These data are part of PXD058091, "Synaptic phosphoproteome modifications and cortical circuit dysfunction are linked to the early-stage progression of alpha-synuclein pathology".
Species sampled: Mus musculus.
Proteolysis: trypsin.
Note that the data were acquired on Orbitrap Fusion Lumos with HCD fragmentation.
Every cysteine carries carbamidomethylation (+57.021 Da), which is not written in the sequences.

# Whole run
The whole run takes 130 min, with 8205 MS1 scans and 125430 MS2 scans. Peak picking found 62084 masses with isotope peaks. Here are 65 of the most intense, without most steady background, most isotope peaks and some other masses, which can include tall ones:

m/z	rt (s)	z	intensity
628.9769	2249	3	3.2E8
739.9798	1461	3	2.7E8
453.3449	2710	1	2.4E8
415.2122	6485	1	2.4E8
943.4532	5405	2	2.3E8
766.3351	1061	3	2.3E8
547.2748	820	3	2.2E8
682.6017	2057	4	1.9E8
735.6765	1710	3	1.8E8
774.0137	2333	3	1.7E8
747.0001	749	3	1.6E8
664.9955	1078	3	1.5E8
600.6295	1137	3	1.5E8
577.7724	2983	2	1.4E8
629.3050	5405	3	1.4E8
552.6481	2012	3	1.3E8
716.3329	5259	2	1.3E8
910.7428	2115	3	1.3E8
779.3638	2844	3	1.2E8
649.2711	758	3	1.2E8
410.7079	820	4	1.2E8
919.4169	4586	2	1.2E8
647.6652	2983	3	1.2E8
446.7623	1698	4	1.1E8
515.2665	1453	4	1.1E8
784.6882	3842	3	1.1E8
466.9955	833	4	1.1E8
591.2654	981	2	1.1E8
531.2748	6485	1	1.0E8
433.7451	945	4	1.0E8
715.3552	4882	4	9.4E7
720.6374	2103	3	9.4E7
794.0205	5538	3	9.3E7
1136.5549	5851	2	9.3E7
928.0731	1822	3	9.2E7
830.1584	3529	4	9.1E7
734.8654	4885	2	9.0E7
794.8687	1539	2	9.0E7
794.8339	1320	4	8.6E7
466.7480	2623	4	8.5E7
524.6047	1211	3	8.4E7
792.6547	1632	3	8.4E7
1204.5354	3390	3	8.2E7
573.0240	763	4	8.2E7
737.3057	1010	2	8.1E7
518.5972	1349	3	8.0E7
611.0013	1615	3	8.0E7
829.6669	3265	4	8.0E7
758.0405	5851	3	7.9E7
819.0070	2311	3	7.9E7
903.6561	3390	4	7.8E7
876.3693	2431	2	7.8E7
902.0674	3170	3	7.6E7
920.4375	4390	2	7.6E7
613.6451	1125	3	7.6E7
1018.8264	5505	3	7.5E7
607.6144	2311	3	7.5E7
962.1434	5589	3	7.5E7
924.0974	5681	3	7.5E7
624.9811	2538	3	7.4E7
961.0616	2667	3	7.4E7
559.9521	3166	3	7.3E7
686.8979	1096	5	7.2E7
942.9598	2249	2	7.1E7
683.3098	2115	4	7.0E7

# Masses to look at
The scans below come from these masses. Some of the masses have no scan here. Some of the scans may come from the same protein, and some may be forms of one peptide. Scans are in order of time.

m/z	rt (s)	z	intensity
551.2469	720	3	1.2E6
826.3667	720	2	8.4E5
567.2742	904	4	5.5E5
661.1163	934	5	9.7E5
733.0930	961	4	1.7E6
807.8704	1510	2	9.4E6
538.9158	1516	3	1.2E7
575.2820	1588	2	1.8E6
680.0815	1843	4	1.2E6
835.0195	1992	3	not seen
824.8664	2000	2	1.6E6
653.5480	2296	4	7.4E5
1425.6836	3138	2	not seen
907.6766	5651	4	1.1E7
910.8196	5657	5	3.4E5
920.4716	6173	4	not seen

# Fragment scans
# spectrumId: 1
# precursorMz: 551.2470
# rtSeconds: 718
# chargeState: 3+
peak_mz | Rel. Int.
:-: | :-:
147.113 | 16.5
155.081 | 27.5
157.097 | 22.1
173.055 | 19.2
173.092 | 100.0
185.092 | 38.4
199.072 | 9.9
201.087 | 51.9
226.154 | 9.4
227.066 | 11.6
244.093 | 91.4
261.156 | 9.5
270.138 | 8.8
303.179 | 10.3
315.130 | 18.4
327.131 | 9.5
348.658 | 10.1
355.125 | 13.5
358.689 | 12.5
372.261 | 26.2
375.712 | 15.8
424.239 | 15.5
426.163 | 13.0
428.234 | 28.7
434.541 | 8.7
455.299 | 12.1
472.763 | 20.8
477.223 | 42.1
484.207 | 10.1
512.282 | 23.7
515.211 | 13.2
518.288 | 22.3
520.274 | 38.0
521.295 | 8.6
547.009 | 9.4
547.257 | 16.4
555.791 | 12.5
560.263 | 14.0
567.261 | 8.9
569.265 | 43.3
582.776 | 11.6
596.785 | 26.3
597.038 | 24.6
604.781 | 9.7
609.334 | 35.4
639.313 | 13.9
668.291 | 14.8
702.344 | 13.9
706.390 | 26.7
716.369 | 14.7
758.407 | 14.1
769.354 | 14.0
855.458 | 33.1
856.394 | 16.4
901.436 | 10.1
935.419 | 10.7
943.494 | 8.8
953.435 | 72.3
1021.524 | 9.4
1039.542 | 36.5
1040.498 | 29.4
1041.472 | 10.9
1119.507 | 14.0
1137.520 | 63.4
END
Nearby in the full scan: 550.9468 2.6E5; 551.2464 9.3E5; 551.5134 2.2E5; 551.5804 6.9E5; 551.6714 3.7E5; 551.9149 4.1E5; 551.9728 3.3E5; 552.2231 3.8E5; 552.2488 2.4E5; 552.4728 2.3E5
Ranked matches:
- AEDGAAPSPSSET[+79.9663]PKK (high, 95%)
Peak annotations: 147.113 y1; 157.097 int PS-CO; 173.055 int DG; 173.092 a2; 185.092 int PS; 201.087 b2; 226.154 int PK; 244.093 int DGA; 315.130 int DGAA; 355.125 b4-H2O; 372.261 y3; 426.163 b5-H2O; 428.234 y8-H3PO4++; 455.299 y4-H3PO4; 477.223 y8++; 515.211 b6; 520.274 y10-H3PO4++; 555.791 y11-H3PO4++; 560.263 y10-H2O++; 569.265 y10++; 604.781 y11++; 758.407 y7-H3PO4; 769.354 y6; 855.458 y8-H3PO4; 935.419 y8-H2O; 953.435 y8; 1039.542 y10-H3PO4; 1119.507 y10-H2O; 1137.520 y10

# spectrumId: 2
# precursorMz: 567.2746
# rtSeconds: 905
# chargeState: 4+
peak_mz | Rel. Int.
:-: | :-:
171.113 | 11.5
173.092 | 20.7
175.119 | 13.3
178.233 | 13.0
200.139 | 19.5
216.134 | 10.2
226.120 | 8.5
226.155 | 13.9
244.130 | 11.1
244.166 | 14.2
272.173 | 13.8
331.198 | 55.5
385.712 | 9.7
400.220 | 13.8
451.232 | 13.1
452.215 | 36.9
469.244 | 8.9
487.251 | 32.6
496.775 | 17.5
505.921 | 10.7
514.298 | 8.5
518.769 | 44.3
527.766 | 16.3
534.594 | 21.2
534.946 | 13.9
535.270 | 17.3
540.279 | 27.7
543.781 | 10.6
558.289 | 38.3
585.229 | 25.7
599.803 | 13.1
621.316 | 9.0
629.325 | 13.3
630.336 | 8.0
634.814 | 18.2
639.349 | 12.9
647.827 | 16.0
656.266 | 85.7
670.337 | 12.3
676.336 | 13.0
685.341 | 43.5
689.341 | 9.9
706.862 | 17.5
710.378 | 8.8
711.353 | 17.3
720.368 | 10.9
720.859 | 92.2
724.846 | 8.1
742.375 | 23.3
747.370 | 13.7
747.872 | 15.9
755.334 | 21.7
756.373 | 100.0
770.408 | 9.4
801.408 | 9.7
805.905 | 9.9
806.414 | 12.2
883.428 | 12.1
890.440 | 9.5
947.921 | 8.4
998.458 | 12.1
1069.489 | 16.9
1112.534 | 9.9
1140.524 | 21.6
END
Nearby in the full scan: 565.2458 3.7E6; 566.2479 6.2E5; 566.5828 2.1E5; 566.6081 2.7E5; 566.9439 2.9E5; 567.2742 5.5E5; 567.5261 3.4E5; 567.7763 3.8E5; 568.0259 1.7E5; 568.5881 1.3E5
Ranked matches:
- TAAKGEATAERPGEAAVASS[+79.9663]PSK (high, 95%)
Peak annotations: 171.113 int AV; 173.092 b2; 200.139 int AK; 216.134 a3; 226.120 b3-H2O; 244.130 b3; 331.198 y3; 400.220 y4-H3PO4; 487.251 y5-H3PO4; 535.270 b11-NH3++; 540.279 b6-H2O; 543.781 b11++; 558.289 b6; 585.229 y5; 629.325 b7; 656.266 y6; 676.336 b14-H2O++; 685.341 b14++; 720.859 b15++; 747.370 b16-H2O++; 747.872 b16-H2O++ isotope; 755.334 y7; 756.373 b16++; 801.408 b9; 805.905 b17++; 806.414 b17++ isotope

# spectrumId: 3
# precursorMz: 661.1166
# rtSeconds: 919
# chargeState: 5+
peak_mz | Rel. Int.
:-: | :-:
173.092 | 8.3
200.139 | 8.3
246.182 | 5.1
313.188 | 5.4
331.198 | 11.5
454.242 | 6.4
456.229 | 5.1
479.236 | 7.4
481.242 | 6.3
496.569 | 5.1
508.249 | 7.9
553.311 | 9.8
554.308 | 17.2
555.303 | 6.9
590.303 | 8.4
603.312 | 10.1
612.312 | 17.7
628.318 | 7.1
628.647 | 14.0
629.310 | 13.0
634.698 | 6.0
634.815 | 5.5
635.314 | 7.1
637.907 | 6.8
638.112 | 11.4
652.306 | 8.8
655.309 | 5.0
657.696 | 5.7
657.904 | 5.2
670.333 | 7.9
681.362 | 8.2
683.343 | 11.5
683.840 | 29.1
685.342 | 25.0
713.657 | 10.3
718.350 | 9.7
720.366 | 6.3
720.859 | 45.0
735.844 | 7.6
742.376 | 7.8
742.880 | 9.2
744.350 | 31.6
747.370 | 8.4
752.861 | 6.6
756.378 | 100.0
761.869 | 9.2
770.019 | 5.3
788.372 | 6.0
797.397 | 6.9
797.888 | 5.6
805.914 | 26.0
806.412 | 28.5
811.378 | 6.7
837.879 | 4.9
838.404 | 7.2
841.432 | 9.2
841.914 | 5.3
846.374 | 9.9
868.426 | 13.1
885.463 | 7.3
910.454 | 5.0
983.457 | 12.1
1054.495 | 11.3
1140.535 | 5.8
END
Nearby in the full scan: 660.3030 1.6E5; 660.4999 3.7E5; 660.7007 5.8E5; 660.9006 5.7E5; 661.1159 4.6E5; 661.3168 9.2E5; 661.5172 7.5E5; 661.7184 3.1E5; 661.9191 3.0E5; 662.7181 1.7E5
Relative to scan 2, the neutral mass is about 1035.48 Da heavier. Shared peaks include that scan's b2, b14++, b15++, b16++ and b17++.
Ranked matches:
- TAAKGEATAERPGEAAVAS[+79.9663]SPSKAN[+0.9840]GQENGHVK (high, 90%)
Peak annotations: 173.092 b2; 200.139 int AK; 246.182 y2; 313.188 int PSK; 454.242 int AERP; 456.229 y13+++; 554.308 y5; 612.312 b13-NH3++; 635.314 y12++; 683.343 y6; 683.840 y13++; 685.342 b14++; 718.350 y14-H2O++; 720.859 b15++; 747.370 b16-H2O++; 756.378 b16++; 761.869 y15-H3PO4++; 797.397 b17-NH3++; 805.914 b17++; 806.412 b17++ isotope; 841.432 b18++; 846.374 y16++; 868.426 y8; 983.457 y9; 1054.495 y10

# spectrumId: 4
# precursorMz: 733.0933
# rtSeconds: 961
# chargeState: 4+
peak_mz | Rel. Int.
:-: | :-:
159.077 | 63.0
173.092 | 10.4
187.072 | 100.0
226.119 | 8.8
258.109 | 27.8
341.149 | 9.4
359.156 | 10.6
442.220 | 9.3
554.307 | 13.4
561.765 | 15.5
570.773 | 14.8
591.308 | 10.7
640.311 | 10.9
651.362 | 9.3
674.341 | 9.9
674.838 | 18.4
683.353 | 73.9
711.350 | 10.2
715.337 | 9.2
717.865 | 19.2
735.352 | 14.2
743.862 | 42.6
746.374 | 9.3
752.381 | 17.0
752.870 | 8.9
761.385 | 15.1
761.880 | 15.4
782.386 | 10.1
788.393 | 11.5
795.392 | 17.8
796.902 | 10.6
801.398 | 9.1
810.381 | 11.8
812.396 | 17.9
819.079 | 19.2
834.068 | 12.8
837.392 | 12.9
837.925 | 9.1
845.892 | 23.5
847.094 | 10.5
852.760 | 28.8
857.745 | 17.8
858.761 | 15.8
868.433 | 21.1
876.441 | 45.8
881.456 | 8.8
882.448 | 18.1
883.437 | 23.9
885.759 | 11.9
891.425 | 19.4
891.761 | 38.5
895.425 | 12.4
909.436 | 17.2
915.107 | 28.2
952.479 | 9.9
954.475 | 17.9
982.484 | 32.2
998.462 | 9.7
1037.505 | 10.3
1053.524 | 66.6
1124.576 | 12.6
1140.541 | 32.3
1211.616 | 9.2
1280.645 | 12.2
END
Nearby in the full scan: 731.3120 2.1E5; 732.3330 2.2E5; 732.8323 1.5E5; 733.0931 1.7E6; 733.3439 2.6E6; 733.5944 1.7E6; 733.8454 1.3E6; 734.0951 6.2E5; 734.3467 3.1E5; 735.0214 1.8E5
Relative to scan 3, the neutral mass is about 372.20 Da lighter. The peaks in common include scan 3's y5, y6 and y8.
Ranked matches:
- GEATAERPGEAAVASS[+79.9663]PSKANGQENGHVK (moderate, 70%)
- GEATAERPGEAAVASSPS[+79.9663]KANGQENGHVK (very low, 30%)
Too few site-determining ions to place the modification firmly.
Peak annotations (first sequence): 159.077 a2; 173.092 int AT; 187.072 b2; 258.109 b3; 341.149 b4-H2O; 359.156 b4; 554.307 y5; 561.765 b12-H2O++; 570.773 b12++; 591.308 y11++; 674.341 y13-H2O++; 674.838 y13-NH3++; 683.353 y6; 715.337 b7; 717.865 y14-H3PO4++; 761.385 y15-H3PO4++; 761.880 y15-H3PO4++ isotope; 782.386 b17-H3PO4++; 796.902 y16-H3PO4++; 810.381 y15++; 812.396 b8; 834.068 y24+++; 845.892 y16++; 857.745 y25+++; 868.433 y8; 891.425 y26+++; 891.761 y26+++ isotope; 895.425 y17++; 915.107 y27+++; 982.484 y9; 998.462 b10; 1053.524 y10; 1140.541 b12

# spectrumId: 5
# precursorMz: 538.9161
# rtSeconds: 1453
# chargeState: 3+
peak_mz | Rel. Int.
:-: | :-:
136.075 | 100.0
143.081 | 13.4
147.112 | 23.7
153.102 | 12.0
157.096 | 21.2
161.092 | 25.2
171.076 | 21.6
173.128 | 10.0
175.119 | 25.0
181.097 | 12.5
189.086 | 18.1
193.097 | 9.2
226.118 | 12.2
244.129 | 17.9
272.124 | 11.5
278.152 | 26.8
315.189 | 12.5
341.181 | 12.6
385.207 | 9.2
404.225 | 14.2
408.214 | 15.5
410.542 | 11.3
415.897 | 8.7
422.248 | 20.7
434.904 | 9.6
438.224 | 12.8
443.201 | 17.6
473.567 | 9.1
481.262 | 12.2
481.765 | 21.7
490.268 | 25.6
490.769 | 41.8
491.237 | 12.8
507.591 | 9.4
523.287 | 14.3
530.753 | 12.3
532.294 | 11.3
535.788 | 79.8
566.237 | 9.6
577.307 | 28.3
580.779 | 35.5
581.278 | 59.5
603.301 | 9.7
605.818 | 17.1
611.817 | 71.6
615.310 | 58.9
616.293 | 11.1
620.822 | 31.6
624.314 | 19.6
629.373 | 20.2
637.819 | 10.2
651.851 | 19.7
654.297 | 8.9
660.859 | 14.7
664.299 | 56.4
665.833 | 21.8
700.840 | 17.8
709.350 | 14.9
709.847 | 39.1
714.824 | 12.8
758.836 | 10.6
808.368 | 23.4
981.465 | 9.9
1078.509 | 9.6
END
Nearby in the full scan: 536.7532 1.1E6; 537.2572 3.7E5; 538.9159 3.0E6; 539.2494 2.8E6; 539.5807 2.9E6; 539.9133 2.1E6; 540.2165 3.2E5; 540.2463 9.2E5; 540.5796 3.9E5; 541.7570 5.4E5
Ranked matches:
- VGSLT[+79.9663]PPSS[+79.9663]PKTQR (moderate, 75%)
- VGSLT[+79.9663]PPS[+79.9663]SPKTQR (very low, 20%)
Too few site-determining ions to place the modification firmly.
Peak annotations (first sequence): 157.096 b2; 175.119 y1; 226.118 b3-H2O; 244.129 b3; 315.189 y5++; 404.225 y3; 490.268 y9-H3PO4++; 580.779 y10-H3PO4++; 629.373 y5; 709.350 y13-H3PO4++

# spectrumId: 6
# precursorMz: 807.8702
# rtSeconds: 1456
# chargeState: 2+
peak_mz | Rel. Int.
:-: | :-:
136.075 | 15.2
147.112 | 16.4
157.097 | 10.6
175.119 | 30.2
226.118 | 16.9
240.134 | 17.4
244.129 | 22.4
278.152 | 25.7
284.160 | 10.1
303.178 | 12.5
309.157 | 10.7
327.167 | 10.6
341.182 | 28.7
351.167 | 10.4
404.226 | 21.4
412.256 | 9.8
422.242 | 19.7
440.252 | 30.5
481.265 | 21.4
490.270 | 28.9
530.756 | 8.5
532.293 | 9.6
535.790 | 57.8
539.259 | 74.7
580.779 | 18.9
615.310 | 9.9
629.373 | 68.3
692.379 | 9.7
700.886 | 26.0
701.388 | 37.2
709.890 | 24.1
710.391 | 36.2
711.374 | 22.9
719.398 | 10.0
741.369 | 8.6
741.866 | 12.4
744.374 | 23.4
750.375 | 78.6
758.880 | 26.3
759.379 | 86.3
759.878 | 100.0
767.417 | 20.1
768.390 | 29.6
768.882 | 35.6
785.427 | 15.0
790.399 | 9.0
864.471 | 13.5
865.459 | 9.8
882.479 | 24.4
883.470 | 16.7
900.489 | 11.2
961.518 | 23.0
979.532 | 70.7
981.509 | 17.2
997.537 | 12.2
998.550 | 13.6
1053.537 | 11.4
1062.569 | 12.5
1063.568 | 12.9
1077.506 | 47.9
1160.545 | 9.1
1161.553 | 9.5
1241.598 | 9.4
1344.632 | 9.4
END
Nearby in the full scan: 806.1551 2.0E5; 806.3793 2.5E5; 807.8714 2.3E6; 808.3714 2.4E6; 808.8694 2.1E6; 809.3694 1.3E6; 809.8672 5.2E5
Ranked matches:
- VGSLT[+79.9663]PPSS[+79.9663]PKTQR (high, 90%)
- VGSLT[+79.9663]PPS[+79.9663]SPKTQR (very low, 10%)
Too few site-determining ions to place the modification firmly.
Peak annotations (first sequence): 157.097 b2; 175.119 y1; 226.118 b3-H2O; 244.129 b3; 303.178 y2; 404.226 y3; 440.252 b5-H3PO4; 490.270 y9-H3PO4++; 539.259 y9++; 580.779 y10-H3PO4++; 629.373 y5; 758.880 precursor-H3PO4++; 785.427 y7-H3PO4; 882.479 y8-H3PO4; 979.532 y9-H3PO4; 1077.506 y9; 1160.545 y10-H3PO4; 1161.553 y10-H3PO4 isotope

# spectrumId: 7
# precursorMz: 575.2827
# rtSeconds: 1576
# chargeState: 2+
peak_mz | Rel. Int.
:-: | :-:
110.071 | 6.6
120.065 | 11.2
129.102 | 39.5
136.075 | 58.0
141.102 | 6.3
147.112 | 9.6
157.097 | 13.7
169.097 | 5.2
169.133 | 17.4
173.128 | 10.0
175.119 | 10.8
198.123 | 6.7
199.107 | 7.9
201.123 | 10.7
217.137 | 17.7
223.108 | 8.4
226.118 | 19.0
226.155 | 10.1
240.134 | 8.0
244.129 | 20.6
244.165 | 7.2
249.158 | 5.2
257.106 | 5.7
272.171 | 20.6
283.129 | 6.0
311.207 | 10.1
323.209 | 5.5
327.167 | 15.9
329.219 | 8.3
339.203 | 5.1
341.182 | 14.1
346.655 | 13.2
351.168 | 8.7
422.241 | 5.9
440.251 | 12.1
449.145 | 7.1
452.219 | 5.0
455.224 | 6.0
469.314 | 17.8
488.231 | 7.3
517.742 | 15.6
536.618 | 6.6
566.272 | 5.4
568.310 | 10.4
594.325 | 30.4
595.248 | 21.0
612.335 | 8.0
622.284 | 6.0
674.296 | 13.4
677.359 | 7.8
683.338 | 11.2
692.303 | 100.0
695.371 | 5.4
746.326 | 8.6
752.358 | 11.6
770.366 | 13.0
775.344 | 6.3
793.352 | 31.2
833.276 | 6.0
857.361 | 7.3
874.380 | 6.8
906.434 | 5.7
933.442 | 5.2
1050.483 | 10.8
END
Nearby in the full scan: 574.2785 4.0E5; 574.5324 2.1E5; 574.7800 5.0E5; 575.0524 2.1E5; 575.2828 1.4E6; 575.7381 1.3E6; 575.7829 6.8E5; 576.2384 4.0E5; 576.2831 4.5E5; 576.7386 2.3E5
Ranked matches:
- VGSLTPPSS[+79.9663]PK (high, 85%)
- VGSLTPPS[+79.9663]SPK (very low, 15%)
Too few site-determining ions to place the modification firmly.
Peak annotations (first sequence): 129.102 a2; 147.112 y1; 157.097 b2; 173.128 int SL-CO; 199.107 int TP; 201.123 int SL; 226.118 b3-H2O; 226.155 y2-H2O; 244.129 b3; 244.165 y2; 339.203 b4-H2O; 346.655 y6++; 440.251 b5-H2O; 449.145 int PPSS[+79.9663]; 488.231 y9-H2O++; 566.272 precursor-H2O++; 594.325 y6-H3PO4; 595.248 y5; 674.296 y6-H2O; 692.303 y6; 695.371 y7-H3PO4; 775.344 y7-H2O; 793.352 y7; 906.434 y8; 1050.483 y10

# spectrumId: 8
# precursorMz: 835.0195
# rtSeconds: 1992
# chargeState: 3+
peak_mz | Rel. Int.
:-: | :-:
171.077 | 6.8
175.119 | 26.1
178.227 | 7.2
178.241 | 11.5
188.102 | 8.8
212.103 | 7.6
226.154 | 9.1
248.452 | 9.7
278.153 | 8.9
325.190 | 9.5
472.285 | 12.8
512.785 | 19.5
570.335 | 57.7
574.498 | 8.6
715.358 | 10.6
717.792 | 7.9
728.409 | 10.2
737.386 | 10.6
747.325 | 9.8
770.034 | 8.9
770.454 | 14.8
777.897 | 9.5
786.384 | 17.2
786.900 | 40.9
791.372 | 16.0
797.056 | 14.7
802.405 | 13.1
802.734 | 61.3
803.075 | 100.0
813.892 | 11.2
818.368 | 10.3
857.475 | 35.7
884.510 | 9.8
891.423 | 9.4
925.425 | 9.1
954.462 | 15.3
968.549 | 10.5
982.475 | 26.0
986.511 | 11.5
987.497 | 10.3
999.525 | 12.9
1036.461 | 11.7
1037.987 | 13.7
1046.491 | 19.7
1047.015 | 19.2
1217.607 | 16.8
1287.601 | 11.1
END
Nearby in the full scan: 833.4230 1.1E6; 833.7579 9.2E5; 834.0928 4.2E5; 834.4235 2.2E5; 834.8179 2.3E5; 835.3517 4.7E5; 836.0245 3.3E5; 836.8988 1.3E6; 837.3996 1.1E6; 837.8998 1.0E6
Ranked matches:
- NT[+79.9663]QGGHS[+79.9663]RNSSGSSESSLPNLAR (very low, 20%)
- NT[+79.9663]QGGHSRNSS[+79.9663]GSSESSLPNLAR (very low, 20%)
- NT[+79.9663]QGGHSRNS[+79.9663]SGSSESSLPNLAR (very low, 15%)
- NTQGGHS[+79.9663]RNSS[+79.9663]GSSESSLPNLAR (very low, 10%)
- other (very low, 35%)
Too few site-determining ions to place the modification firmly.
Peak annotations (first sequence): 175.119 y1; 570.335 y5; 770.454 y7; 857.475 y8; 986.511 y9; 1217.607 y12; 1287.601 y13-NH3

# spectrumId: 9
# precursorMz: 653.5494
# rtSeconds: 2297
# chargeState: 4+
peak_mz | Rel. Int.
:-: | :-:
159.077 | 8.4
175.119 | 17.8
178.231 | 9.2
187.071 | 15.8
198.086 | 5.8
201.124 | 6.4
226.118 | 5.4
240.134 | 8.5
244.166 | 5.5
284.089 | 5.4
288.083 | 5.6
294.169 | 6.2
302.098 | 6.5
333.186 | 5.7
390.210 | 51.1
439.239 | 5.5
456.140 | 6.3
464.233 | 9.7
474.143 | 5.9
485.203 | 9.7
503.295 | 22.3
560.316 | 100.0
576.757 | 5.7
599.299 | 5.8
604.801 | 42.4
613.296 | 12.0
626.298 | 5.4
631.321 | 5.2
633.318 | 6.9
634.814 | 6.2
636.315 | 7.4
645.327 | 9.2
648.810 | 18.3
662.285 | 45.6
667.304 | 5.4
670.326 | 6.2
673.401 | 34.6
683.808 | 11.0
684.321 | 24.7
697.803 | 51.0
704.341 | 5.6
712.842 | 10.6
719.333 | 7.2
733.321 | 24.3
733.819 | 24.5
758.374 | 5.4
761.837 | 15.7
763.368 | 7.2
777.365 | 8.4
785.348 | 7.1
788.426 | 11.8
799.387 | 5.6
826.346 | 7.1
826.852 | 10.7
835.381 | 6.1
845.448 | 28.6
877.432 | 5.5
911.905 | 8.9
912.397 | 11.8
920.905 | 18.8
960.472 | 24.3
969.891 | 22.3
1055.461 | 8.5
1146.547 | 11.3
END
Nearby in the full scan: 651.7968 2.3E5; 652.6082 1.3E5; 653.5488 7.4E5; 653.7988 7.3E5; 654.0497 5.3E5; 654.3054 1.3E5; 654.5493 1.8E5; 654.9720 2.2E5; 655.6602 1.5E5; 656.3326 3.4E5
Ranked matches:
- HRST[+79.9663]PHLDGAGGGAAGEDGDLGLGSAR (moderate, 65%)
- HRS[+79.9663]TPHLDGAGGGAAGEDGDLGLGSAR (very low, 35%)
Too few site-determining ions to place the modification firmly.
Peak annotations (first sequence): 159.077 int SA; 175.119 y1; 187.071 int GE; 284.089 int GED-H2O; 288.083 int DGD; 294.169 b2; 302.098 int GED; 333.186 y3; 390.210 y4; 464.233 b4-H3PO4; 503.295 y5; 560.316 y6; 576.757 b10++; 613.296 b13-H3PO4++; 648.810 b14-H3PO4++; 662.285 b13++; 673.401 y7; 697.803 b14++; 712.842 b16-H3PO4++; 733.321 b15++; 733.819 b15++ isotope; 761.837 b16++; 777.365 b17-H3PO4++; 788.426 y8; 826.346 b17++; 826.852 b17++ isotope; 845.448 y9; 920.905 b20-H3PO4++; 960.472 y10; 969.891 b20++; 1146.547 y12

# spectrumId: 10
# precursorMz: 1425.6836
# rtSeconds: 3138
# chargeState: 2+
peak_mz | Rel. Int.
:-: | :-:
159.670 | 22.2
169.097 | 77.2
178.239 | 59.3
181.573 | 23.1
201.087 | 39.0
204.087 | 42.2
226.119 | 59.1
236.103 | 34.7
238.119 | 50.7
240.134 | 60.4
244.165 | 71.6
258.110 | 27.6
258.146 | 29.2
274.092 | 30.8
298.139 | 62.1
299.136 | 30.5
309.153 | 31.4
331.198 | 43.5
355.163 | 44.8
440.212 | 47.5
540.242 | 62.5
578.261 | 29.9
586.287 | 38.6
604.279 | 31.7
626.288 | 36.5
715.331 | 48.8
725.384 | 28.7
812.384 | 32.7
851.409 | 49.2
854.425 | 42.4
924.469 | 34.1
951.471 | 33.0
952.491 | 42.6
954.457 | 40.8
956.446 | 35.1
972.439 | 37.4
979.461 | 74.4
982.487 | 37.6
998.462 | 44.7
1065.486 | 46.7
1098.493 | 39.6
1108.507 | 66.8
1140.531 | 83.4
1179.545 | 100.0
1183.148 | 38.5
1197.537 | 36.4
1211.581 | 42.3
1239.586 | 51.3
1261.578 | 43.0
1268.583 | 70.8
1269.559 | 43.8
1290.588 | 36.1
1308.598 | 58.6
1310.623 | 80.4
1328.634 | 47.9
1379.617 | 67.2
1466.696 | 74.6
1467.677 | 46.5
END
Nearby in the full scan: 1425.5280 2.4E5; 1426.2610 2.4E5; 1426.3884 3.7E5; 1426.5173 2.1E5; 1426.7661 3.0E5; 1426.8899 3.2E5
Ranked matches:
- GEATAERPGEAAVASSPSKANGQEN[+0.9840]GHVK (low, 55%)
- GEATAERPGEAAVASSPSKAN[+0.9840]GQENGHVK (very low, 15%)
- GEATAERPGEAAVASSPSKANGQ[+0.9840]ENGHVK (very low, 10%)
- other (very low, 20%)
Peak annotations (first sequence): 258.110 b3; 715.331 b7; 812.384 b8; 1197.537 b25-NH3++; 1239.586 b13; 1310.623 b14

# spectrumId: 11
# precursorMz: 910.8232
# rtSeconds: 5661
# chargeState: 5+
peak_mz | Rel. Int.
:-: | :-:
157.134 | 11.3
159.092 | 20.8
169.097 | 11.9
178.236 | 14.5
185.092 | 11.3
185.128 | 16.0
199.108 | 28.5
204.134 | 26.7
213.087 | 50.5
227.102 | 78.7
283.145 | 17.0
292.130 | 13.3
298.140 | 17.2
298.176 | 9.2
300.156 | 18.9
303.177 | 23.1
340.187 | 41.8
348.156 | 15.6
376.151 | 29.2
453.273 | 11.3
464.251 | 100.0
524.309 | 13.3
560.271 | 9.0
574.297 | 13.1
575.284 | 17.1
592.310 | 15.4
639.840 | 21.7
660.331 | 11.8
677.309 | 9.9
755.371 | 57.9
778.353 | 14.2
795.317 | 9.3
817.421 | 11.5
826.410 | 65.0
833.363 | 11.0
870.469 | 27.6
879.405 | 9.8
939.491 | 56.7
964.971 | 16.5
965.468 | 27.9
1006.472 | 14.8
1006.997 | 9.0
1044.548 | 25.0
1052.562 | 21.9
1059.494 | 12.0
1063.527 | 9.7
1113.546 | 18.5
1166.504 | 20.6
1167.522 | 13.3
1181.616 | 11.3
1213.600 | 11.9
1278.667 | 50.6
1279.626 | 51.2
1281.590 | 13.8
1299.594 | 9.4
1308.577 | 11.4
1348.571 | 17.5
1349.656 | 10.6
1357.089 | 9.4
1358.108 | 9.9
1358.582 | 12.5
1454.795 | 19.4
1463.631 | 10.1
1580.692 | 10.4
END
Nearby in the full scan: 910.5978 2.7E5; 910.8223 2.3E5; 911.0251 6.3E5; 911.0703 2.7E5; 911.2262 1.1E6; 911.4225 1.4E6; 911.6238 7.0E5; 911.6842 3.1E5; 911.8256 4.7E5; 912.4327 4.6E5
Ranked matches:
- IADFGMCKENIWDGVTTKTFCGT[+79.9663]PDYIAPEIIAYQPYGK (low, 40%)
- IADFGMCKENIWDGVT[+79.9663]TKTFCGTPDYIAPEIIAYQPYGK (very low, 15%)
- IADFGMCKENIWDGVTTKT[+79.9663]FCGTPDYIAPEIIAYQPYGK (very low, 15%)
- IADFGMCKENIWDGVTT[+79.9663]KTFCGTPDYIAPEIIAYQPYGK (very low, 15%)
- other (very low, 15%)
Too few site-determining ions to place the modification firmly.
Peak annotations (first sequence): 157.134 a2; 159.092 imm(W); 169.097 int AP; 185.092 int PD-CO; 185.128 b2; 199.108 int PE-CO; 204.134 y2; 213.087 int PD; 227.102 int PE; 292.130 int YQ; 298.140 int APE; 300.156 b3; 340.187 int PEI; 376.151 int PDY; 453.273 int PEII; 464.251 y4; 524.309 int PEIIA; 560.271 int PDYIA; 575.284 y5-NH3; 592.310 y5; 639.840 y11++; 755.371 y6; 795.317 b7; 826.410 y7; 939.491 y8; 1166.504 b10; 1181.616 y10; 1278.667 y11; 1348.571 b23-NH3++; 1357.089 b23++; 1580.692 b13

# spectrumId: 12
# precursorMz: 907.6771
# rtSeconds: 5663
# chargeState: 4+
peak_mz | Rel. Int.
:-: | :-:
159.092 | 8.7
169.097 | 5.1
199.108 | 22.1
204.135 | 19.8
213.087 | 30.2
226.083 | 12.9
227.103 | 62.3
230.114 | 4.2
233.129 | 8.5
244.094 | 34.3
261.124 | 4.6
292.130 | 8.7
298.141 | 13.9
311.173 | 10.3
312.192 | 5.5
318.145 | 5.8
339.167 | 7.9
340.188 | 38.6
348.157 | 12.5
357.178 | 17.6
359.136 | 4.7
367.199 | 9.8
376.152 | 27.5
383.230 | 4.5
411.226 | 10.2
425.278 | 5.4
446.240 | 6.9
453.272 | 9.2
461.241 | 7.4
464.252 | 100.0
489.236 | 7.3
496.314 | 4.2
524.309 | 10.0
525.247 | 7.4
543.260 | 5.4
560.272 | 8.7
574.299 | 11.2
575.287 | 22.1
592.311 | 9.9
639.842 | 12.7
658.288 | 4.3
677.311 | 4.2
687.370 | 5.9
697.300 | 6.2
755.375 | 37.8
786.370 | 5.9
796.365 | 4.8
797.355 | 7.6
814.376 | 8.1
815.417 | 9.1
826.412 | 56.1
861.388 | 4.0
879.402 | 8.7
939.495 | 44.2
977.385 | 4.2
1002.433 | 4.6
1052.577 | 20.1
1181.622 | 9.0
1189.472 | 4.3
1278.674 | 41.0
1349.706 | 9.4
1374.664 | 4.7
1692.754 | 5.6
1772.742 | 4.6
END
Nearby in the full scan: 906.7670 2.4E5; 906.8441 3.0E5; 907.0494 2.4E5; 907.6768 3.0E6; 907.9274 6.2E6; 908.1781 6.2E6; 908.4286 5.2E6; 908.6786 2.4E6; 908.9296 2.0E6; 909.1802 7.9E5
Ranked matches:
- ENIWDGVTTKTFCGT[+79.9663]PDYIAPEIIAYQPYGK (moderate, 65%)
- ENIWDGVTTKT[+79.9663]FCGTPDYIAPEIIAYQPYGK (very low, 10%)
- ENIWDGVTT[+79.9663]KTFCGTPDYIAPEIIAYQPYGK (very low, 10%)
- ENIWDGVT[+79.9663]TKTFCGTPDYIAPEIIAYQPYGK (very low, 10%)
Too few site-determining ions to place the modification firmly.
Peak annotations (first sequence): 159.092 imm(W); 169.097 int AP; 199.108 int PE-CO; 204.135 y2; 213.087 int PD; 226.083 b2-H2O; 227.103 int PE; 233.129 int PY-CO; 244.094 b2; 261.124 int PY; 292.130 int YQ; 298.141 int APE; 318.145 int PYG; 339.167 b3-H2O; 340.188 int PEI; 357.178 b3; 359.136 int WDG; 367.199 y3; 376.152 int PDY; 411.226 int IAPE; 446.240 y4-H2O; 453.272 int PEII; 464.252 y4; 489.236 int PDYI; 524.309 int PEIIA; 525.247 b4-H2O; 543.260 b4; 560.272 int PDYIA; 575.287 y5-NH3; 592.311 y5; 639.842 y11++; 658.288 b5; 687.370 int PEIIAY; 697.300 b6-H2O; 755.375 y6; 796.365 b7-H2O; 797.355 b7-NH3; 814.376 b7; 826.412 y7; 939.495 y8; 1052.577 y9; 1181.622 y10; 1278.674 y11; 1349.706 y12; 1374.664 b12-H2O; 1772.742 b15-H2O

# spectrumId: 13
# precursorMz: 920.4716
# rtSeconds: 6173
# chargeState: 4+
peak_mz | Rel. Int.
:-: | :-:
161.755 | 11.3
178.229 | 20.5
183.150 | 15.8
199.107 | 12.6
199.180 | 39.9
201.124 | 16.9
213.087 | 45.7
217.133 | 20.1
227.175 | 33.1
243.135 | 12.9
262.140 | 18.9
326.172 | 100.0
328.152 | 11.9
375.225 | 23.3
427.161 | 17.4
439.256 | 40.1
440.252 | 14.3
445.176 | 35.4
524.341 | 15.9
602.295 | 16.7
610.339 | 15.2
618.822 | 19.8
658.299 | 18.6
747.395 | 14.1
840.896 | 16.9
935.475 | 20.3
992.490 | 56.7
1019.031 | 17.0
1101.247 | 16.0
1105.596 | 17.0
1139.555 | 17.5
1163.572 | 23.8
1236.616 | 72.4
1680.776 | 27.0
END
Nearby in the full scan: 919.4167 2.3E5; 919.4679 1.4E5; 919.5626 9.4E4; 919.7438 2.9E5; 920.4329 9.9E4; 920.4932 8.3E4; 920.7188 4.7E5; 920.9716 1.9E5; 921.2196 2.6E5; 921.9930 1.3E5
Ranked matches:
- LIEGLKS[+79.9663]PDTSLLLPDLLPMTDPFGSTSDAVIDK (moderate, 70%)
- LIEGLKSPDTS[+79.9663]LLLPDLLPMTDPFGSTSDAVIDK (very low, 15%)
- LIEGLKSPDT[+79.9663]SLLLPDLLPMTDPFGSTSDAVIDK (very low, 5%)
Too few site-determining ions to place the modification firmly.
Peak annotations (first sequence): 199.180 a2; 201.124 int SL; 213.087 int PD; 227.175 b2; 243.135 int IE; 262.140 y2; 326.172 int LPD; 375.225 y3; 439.256 int LLPD; 445.176 int PMTD; 602.295 b11-H2O++; 747.395 y7; 840.896 y16++; 935.475 y9; 992.490 y10; 1139.555 y11; 1236.616 y12; 1680.776 y16

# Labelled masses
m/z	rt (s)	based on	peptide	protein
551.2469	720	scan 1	AEDGAAPSPSSET[+79.9663]PKK	Marcks
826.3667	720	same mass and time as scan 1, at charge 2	AEDGAAPSPSSET[+79.9663]PKK	Marcks
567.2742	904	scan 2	TAAKGEATAERPGEAAVASS[+79.9663]PSK	Marcks
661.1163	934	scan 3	TAAKGEATAERPGEAAVAS[+79.9663]SPSKAN[+0.9840]GQENGHVK	Marcks
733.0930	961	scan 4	GEATAERPGEAAVASS[+79.9663]PSKANGQENGHVK (site uncertain)	Marcks
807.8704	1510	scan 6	VGSLT[+79.9663]PPSS[+79.9663]PKTQR (site uncertain)	Aak1
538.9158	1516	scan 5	VGSLT[+79.9663]PPSS[+79.9663]PKTQR (site uncertain)	Aak1
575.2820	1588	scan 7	VGSLTPPSS[+79.9663]PK (site uncertain)	Aak1
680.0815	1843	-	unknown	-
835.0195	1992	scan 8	NT[+79.9663]QGGHS[+79.9663]RNSSGSSESSLPNLAR (only a guess)	Aak1, if the peptide is right
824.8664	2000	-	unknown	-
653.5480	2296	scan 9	HRST[+79.9663]PHLDGAGGGAAGEDGDLGLGSAR (site uncertain)	Lrfn1
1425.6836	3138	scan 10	GEATAERPGEAAVASSPSKANGQEN[+0.9840]GHVK (uncertain)	Marcks, if the peptide is right
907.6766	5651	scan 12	ENIWDGVTTKTFCGT[+79.9663]PDYIAPEIIAYQPYGK (site uncertain)	Prkcb
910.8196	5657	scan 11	IADFGMCKENIWDGVTTKTFCGT[+79.9663]PDYIAPEIIAYQPYGK (site uncertain)	Prkcb
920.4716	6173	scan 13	LIEGLKS[+79.9663]PDTSLLLPDLLPMTDPFGSTSDAVIDK (site uncertain)	Aak1

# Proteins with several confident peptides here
- Scans 1, 2, 3 and 4: 4 peptides of Myristoylated alanine-rich C-kinase substrate (Marcks, P26645). These scans cover residues 8-40 and 131-146 of its 309 residues. Scan 10 may belong here too.
- Scans 5, 6, 7 and 13: 3 peptides of AP2-associated protein kinase 1 (Aak1, Q3UHJ0). These scans cover residues 614-627 and 789-822 of its 959 residues. Scan 8 may belong here too.
- Scans 11 and 12: 2 peptides of Protein kinase C beta type (Prkcb, P68404). These scans cover residues 482-520 of its 671 residues.